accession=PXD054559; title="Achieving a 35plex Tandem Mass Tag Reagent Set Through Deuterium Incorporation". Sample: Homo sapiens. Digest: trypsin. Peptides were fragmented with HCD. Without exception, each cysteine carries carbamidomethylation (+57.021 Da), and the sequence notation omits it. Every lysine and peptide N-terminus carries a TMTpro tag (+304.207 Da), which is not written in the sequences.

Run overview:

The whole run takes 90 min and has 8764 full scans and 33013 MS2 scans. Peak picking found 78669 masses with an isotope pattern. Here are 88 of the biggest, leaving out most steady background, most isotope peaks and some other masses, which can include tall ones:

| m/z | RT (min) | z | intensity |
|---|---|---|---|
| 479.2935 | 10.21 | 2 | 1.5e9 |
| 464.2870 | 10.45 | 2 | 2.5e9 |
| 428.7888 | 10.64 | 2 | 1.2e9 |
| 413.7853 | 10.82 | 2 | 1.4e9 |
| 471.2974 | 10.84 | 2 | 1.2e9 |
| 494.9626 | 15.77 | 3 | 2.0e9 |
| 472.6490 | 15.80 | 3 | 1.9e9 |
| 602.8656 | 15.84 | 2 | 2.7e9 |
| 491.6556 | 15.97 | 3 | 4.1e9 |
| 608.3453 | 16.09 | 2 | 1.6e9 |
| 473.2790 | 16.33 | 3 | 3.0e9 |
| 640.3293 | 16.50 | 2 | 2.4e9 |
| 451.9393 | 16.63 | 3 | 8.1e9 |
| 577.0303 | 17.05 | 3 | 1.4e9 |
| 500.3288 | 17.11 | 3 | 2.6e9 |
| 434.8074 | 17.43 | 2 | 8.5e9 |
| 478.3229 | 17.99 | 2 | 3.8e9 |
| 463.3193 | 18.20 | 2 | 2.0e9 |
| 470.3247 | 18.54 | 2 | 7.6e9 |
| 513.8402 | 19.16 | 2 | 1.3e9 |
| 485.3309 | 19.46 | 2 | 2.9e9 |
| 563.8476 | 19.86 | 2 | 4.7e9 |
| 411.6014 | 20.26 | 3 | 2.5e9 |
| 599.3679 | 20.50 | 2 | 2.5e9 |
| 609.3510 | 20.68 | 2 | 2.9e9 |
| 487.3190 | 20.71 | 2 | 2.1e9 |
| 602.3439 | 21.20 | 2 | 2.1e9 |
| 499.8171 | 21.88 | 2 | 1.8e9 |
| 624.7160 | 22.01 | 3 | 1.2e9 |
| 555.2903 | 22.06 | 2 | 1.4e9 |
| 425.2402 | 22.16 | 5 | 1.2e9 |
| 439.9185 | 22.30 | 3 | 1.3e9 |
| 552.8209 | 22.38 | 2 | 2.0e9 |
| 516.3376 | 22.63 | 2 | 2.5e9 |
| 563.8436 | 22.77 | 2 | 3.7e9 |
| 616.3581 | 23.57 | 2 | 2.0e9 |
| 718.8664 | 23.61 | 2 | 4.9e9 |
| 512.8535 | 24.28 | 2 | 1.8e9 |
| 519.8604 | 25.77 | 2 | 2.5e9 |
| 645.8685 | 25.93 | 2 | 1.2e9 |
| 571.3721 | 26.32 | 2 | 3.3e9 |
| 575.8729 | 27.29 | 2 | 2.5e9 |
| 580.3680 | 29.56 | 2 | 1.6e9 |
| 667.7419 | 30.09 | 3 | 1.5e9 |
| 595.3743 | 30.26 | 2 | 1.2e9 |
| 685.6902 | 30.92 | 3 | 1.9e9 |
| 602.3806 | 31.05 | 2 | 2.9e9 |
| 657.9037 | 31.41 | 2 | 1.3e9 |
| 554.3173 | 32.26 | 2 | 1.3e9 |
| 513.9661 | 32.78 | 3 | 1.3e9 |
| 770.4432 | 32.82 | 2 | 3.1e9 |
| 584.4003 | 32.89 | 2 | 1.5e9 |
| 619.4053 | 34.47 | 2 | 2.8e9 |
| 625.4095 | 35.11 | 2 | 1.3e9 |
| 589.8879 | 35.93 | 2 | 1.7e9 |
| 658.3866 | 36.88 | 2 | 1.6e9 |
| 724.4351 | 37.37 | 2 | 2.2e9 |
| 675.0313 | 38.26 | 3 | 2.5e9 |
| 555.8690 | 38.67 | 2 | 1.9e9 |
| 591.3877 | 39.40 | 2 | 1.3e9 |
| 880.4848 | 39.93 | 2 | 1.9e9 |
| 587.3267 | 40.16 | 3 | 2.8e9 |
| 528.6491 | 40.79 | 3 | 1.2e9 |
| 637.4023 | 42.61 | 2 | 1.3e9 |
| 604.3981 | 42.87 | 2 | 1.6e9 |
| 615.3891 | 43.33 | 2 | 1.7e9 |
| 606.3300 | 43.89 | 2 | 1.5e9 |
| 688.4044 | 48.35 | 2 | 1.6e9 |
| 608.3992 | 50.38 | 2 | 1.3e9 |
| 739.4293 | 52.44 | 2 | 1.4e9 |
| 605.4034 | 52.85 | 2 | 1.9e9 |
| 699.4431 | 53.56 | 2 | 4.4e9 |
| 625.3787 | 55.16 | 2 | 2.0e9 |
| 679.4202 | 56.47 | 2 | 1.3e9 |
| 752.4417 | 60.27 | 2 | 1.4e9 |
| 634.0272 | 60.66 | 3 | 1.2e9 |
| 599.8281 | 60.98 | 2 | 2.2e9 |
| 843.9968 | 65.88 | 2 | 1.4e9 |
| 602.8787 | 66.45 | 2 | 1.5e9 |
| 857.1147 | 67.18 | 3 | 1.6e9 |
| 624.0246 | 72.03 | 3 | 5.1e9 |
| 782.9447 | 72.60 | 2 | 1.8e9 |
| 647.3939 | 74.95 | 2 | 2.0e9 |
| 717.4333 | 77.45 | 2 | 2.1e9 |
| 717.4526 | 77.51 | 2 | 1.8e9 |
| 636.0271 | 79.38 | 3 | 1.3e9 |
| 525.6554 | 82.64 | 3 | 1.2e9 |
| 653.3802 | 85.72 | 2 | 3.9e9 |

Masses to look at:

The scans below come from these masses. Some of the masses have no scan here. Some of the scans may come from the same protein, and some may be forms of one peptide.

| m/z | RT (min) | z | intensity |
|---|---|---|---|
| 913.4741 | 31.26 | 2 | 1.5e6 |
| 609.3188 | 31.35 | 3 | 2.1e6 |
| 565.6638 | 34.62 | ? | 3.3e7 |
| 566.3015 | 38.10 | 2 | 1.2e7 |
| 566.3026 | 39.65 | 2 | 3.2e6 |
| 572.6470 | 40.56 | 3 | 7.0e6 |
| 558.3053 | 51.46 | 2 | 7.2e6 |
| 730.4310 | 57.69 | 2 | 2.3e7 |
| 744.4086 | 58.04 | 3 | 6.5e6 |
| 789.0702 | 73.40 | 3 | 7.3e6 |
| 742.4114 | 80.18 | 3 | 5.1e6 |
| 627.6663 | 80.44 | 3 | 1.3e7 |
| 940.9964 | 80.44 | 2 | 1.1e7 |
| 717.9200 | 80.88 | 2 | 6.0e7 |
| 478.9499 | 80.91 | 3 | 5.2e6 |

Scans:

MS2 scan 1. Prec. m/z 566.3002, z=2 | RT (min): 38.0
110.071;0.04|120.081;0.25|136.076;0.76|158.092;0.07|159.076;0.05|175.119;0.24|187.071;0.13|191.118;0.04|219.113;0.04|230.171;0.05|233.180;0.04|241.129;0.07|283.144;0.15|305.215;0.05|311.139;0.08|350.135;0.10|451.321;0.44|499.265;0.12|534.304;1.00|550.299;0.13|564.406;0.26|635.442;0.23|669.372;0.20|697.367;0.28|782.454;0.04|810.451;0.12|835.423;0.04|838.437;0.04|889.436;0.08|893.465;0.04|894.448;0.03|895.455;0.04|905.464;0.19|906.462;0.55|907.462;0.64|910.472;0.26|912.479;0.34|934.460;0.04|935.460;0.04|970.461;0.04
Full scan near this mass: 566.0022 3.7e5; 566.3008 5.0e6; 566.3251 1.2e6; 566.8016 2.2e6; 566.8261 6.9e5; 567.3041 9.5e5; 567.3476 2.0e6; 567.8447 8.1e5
Likeliest peptide: GMGFLM(ox)R, probability 90%
From: Stalled ribosome sensor GCN1 (GCN1, Q92616)
Peak labels:
  120.08 imm(F)
  158.09 y1-17
  175.12 y1
  283.14 y4-17(2+)
  305.22 cleaved tag
  534.30 precursor-64(2+)
  550.30 b3
  669.37 a4
  697.37 b4
  782.45 a5
  810.45 b5

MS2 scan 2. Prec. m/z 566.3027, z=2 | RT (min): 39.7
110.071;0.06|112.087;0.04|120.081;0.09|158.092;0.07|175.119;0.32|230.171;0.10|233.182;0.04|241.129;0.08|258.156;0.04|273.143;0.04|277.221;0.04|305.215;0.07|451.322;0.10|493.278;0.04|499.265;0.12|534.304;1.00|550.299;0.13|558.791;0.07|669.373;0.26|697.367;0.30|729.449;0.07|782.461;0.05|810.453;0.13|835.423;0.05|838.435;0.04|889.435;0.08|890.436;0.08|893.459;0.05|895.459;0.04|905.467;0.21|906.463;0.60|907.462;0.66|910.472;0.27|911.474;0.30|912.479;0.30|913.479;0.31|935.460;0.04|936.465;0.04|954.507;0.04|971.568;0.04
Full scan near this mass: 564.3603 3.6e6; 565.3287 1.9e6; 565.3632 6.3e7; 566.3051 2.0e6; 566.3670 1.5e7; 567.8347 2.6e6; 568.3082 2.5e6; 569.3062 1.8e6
Same precursor as scan 1, but 2 min later. Recurring here: scan 1's b3, b4, b5 and y1.
Likeliest peptide: GMGFLM(ox)R, probability 98%
From: Stalled ribosome sensor GCN1 (GCN1, Q92616)
Peak labels:
  112.09 imm(R-17)
  120.08 imm(F)
  158.09 y1-17
  175.12 y1
  258.16 y2-64
  305.22 cleaved tag
  493.28 b2
  534.30 precursor-64(2+)
  550.30 b3
  669.37 a4
  697.37 b4
  782.46 a5
  810.45 b5

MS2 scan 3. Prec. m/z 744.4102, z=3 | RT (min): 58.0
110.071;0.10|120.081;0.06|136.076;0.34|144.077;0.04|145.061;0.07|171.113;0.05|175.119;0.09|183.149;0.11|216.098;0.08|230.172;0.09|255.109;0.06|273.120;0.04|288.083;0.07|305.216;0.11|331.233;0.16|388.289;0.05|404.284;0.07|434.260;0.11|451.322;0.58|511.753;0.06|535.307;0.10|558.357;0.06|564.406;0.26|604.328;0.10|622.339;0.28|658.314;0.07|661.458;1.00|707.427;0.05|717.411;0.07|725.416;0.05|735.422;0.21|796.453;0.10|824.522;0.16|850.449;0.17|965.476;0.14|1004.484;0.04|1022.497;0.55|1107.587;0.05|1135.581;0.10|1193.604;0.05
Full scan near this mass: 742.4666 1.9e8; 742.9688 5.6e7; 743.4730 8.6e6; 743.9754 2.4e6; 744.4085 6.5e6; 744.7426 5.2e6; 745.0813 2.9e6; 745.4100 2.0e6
Likeliest peptide: ETSIDDGLGSQYPLK, probability 99%
From: Nuclear factor of activated T-cells, cytoplasmic 3 (NFATC3, Q12968)
Peak labels:
  136.08 imm(Y)
  145.06 internal GS
  171.11 internal GL
  216.10 internal SQ
  255.11 internal GSQ-18
  273.12 internal GSQ
  288.08 internal DDG
  305.22 cleaved tag
  331.23 y3(2+)
  434.26 b1
  451.32 y1
  535.31 b2
  564.41 y2
  604.33 b3-18
  622.34 b3
  661.46 y3
  707.43 a4
  717.41 b4-18
  735.42 b4
  824.52 y4
  850.45 b5
  965.48 b6
  1004.48 b7-18
  1022.50 b7
  1107.59 a8
  1135.58 b8

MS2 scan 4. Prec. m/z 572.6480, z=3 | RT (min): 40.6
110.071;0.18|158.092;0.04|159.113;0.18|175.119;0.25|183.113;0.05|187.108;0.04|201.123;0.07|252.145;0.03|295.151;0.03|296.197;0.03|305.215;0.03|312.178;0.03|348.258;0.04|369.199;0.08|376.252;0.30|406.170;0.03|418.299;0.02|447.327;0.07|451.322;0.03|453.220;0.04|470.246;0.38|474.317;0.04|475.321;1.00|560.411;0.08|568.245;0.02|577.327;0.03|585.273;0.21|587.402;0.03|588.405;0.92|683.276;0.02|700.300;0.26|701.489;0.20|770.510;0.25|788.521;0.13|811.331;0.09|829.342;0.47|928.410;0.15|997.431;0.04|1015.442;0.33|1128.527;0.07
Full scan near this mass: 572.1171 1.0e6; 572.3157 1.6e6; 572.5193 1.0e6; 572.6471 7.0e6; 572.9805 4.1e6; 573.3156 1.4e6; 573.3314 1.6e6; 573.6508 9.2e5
Likeliest peptide: AVILSVEDDTGHR, probability 99%
From: Stalled ribosome sensor GCN1 (GCN1, Q92616)
Peak labels:
  110.07 imm(H)
  158.09 y1-17
  159.11 internal SV-28
  175.12 y1
  183.11 internal LS-18
  187.11 internal SV
  201.12 internal LS
  295.15 y2-17
  305.22 cleaved tag
  312.18 y2
  348.26 a1
  369.20 y3
  376.25 b1
  406.17 y7-18(2+)
  447.33 a2
  453.22 y4-17
  470.25 y4
  475.32 b2
  560.41 a3
  568.25 y5-17
  585.27 y5
  588.41 b3
  683.28 y6-17
  700.30 y6
  701.49 b4
  770.51 b5-18
  788.52 b5
  811.33 y7-18
  829.34 y7
  928.41 y8
  997.43 y9-18
  1015.44 y9
  1128.53 y10

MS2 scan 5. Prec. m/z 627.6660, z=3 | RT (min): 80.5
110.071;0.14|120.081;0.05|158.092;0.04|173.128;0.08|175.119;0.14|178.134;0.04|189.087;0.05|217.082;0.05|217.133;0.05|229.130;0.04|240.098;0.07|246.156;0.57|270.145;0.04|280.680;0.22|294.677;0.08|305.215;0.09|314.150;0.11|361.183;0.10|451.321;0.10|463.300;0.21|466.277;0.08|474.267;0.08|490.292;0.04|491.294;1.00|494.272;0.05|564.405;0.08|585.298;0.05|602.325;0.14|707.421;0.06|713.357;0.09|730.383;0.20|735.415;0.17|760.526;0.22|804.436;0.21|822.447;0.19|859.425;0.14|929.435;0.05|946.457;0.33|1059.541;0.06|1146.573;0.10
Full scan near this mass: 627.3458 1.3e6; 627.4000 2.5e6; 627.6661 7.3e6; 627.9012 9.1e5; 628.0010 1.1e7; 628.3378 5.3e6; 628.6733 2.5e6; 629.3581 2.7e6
Likeliest peptide: WPFSLSEQQLDAR, probability 99%
From: Sorting nexin-27 (SNX27, Q96L92)
Peak labels:
  120.08 imm(F)
  158.09 y1-17
  175.12 y1
  189.09 internal SE-28
  217.08 internal SE
  229.13 y2-17
  246.16 y2
  305.22 cleaved tag
  361.18 y3
  463.30 a1
  474.27 y4
  491.29 b1
  585.30 y5-17
  602.33 y5
  707.42 a3
  713.36 y6-17
  730.38 y6
  735.42 b3
  804.44 b4-18
  822.45 b4
  859.43 y7
  929.44 y8-17
  946.46 y8
  1059.54 y9
  1146.57 y10

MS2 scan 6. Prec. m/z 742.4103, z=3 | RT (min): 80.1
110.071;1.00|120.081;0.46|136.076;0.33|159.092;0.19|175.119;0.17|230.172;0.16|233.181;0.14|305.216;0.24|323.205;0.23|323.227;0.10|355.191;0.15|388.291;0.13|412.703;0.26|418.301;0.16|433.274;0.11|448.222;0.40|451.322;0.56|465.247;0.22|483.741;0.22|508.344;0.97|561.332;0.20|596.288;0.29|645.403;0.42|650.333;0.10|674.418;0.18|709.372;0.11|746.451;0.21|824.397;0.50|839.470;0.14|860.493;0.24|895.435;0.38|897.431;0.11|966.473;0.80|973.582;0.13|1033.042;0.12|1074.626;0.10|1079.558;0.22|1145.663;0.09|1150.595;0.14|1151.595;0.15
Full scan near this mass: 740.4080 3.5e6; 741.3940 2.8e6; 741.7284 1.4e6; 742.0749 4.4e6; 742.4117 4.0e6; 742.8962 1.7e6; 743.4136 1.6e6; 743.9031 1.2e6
Likeliest peptide: CMLDAALATLNTHGK isolated at M+1, probability 99%
From: Stalled ribosome sensor GCN1 (GCN1, Q92616)
Peak labels:
  110.07 imm(H)
  305.22 cleaved tag
  323.21 y3(2+)
  451.32 y1
  465.25 b1
  508.34 y2
  596.29 b2
  645.40 y3
  709.37 b3
  746.45 y4
  824.40 b4
  860.49 y5
  895.44 b5
  966.47 b6
  973.58 y6
  1074.63 y7
  1079.56 b7
  1145.66 y8
  1150.60 b8
  1151.60 b8 M+1

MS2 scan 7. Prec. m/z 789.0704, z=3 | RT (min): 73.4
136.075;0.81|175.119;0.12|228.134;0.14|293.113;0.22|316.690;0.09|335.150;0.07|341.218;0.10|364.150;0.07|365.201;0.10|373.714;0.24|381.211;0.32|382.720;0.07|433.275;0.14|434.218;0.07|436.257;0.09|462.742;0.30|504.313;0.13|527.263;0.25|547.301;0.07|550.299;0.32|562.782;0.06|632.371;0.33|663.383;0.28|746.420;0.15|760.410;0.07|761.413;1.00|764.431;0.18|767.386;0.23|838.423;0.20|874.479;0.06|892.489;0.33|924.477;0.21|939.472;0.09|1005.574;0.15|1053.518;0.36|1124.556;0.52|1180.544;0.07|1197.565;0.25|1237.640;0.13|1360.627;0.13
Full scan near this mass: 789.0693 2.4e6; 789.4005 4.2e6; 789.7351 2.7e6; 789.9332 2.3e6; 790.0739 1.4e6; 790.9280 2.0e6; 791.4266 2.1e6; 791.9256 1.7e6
Likeliest peptide: MNLTQLYGSNTAGYIVCR, probability 99%
From: Nuclear pore complex protein Nup160 (NUP160, Q12769)
Peak labels:
  136.08 imm(Y)
  175.12 y1
  228.13 internal NL
  335.15 y2
  434.22 y3
  436.26 b1
  527.26 y9(2+)
  547.30 y4
  550.30 b2
  663.38 b3
  746.42 b4-18
  764.43 b4
  767.39 y6
  838.42 y7
  874.48 b5-18
  892.49 b5
  939.47 y8
  1005.57 b6
  1053.52 y9
  1180.54 y11-17
  1197.57 y11
  1360.63 y12

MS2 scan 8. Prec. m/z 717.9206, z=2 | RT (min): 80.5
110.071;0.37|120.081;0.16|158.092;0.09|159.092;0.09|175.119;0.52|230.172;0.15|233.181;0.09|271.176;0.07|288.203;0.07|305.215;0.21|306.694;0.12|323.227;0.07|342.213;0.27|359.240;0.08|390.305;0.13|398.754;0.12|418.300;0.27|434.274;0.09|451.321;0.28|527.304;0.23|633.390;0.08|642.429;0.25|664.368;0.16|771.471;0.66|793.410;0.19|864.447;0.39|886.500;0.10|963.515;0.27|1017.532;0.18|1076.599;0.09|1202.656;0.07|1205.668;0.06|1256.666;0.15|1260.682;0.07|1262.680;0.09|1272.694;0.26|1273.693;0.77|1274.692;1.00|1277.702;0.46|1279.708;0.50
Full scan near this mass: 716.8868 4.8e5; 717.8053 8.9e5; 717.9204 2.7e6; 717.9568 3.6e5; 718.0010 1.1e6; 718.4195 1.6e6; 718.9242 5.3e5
Likeliest peptide: LMDEAVLALR, probability 99%
From: Stalled ribosome sensor GCN1 (GCN1, Q92616)
Peak labels:
  158.09 y1-17
  175.12 y1
  271.18 y2-17
  288.20 y2
  305.22 cleaved tag
  342.21 y3-17
  359.24 y3
  390.31 a1
  418.30 b1
  642.43 y6
  664.37 b3
  771.47 y7
  793.41 b4
  864.45 b5
  886.50 y8
  963.52 b6
  1017.53 y9
  1076.60 b7

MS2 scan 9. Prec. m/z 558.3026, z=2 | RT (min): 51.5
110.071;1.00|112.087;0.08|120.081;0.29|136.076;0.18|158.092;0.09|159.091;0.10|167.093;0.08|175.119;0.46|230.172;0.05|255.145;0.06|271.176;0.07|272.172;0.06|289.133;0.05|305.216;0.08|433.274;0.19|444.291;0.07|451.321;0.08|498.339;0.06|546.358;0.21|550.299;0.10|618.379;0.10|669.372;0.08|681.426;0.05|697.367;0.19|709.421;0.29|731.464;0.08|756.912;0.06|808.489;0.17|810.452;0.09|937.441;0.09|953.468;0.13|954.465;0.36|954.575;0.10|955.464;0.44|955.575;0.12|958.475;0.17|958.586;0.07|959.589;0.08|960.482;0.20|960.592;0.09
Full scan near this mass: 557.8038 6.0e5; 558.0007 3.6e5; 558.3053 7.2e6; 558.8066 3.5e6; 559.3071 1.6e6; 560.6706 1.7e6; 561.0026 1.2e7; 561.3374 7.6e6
Relative to scan 1, the neutral mass is about 16.00 Da lighter. Shared peaks include scan 1's b3, b4, b5 and y1.
Likeliest peptide: GMGFLMR, probability 90%
From: Stalled ribosome sensor GCN1 (GCN1, Q92616)
Peak labels:
  112.09 imm(R-17)
  120.08 imm(F)
  158.09 y1-17
  175.12 y1
  289.13 y2-17
  305.22 cleaved tag
  550.30 b3
  669.37 a4
  697.37 b4
  810.45 b5

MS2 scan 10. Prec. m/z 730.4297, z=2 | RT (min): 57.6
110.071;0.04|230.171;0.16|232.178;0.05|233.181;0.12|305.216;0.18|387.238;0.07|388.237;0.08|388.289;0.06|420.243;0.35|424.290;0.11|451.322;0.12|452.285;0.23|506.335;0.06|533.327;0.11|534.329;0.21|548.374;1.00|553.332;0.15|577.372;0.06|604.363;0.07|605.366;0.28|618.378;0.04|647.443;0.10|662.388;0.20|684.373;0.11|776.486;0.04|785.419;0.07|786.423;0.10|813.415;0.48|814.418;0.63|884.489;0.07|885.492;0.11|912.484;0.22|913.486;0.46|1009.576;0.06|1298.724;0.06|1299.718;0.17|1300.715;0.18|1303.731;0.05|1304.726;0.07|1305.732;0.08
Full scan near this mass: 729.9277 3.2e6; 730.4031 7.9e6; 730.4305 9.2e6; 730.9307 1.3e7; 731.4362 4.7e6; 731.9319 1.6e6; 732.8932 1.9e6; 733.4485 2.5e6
Likeliest peptide: FTMEVPK, probability 99%
From: Stalled ribosome sensor GCN1 (GCN1, Q92616)
Peak labels:
  305.22 cleaved tag
  424.29 a1
  451.32 y1
  452.29 b1
  548.37 y2
  553.33 b2
  647.44 y3
  684.37 b3
  776.49 y4
  785.42 a4
  813.42 b4
  884.49 a5
  912.48 b5

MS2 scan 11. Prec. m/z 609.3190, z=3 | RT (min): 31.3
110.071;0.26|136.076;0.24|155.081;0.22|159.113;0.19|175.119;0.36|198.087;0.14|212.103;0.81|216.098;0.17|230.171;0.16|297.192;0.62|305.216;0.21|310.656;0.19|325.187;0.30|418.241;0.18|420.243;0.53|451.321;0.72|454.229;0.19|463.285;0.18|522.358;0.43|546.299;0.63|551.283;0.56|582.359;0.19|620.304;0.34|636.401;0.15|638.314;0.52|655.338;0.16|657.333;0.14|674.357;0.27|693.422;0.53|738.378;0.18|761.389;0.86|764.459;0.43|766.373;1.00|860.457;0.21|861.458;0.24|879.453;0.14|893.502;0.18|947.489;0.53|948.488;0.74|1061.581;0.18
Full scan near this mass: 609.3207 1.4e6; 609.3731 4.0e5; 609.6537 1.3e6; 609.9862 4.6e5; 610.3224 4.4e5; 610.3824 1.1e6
Likeliest peptide: DMSQISVSQGAGVSR, probability 99%
From: Nuclear factor of activated T-cells, cytoplasmic 3 (NFATC3, Q12968)
Peak labels:
  175.12 y1
  198.09 internal SQ-18
  216.10 internal SQ
  305.22 cleaved tag
  418.24 y4
  420.24 b1
  546.30 y6
  551.28 b2
  620.30 b3-18
  638.31 b3
  657.33 y7-17
  674.36 y7
  738.38 a4
  761.39 y8
  766.37 b4
  860.46 y9
  879.45 b5
  947.49 y10

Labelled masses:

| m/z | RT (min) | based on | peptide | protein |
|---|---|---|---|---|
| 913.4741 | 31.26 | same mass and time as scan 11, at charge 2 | DMSQISVSQGAGVSR | NFATC3 |
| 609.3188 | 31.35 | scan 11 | DMSQISVSQGAGVSR | NFATC3 |
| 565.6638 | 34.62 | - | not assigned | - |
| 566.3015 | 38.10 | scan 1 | GMGFLM(ox)R | GCN1 |
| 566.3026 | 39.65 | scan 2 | GMGFLM(ox)R | GCN1 |
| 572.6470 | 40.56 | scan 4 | AVILSVEDDTGHR | GCN1 |
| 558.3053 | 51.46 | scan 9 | GMGFLMR | GCN1 |
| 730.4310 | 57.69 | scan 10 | FTMEVPK | GCN1 |
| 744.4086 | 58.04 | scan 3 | ETSIDDGLGSQYPLK | NFATC3 |
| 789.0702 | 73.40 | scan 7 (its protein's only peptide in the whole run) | MNLTQLYGSNTAGYIVCR | NUP160 (rests on one peptide) |
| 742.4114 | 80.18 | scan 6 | CMLDAALATLNTHGK isolated at M+1 | GCN1 |
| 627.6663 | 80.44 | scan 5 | WPFSLSEQQLDAR | SNX27 |
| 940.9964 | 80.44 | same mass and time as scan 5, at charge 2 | WPFSLSEQQLDAR | SNX27 |
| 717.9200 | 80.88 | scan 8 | LMDEAVLALR | GCN1 |
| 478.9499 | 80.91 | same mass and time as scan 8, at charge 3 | LMDEAVLALR | GCN1 |

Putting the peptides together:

- Scans 1, 2, 4, 6, 8, 9 and 10: 5 peptides of Stalled ribosome sensor GCN1 (GCN1, Q92616). These scans cover residues 314-323, 417-423, 1275-1289, 2138-2150 and 2531-2537 of its 2671 residues.
- Scans 3 and 11: 2 peptides of Nuclear factor of activated T-cells, cytoplasmic 3 (NFATC3, Q12968). These scans cover residues 370-384 and 1043-1057 of its 1075 residues.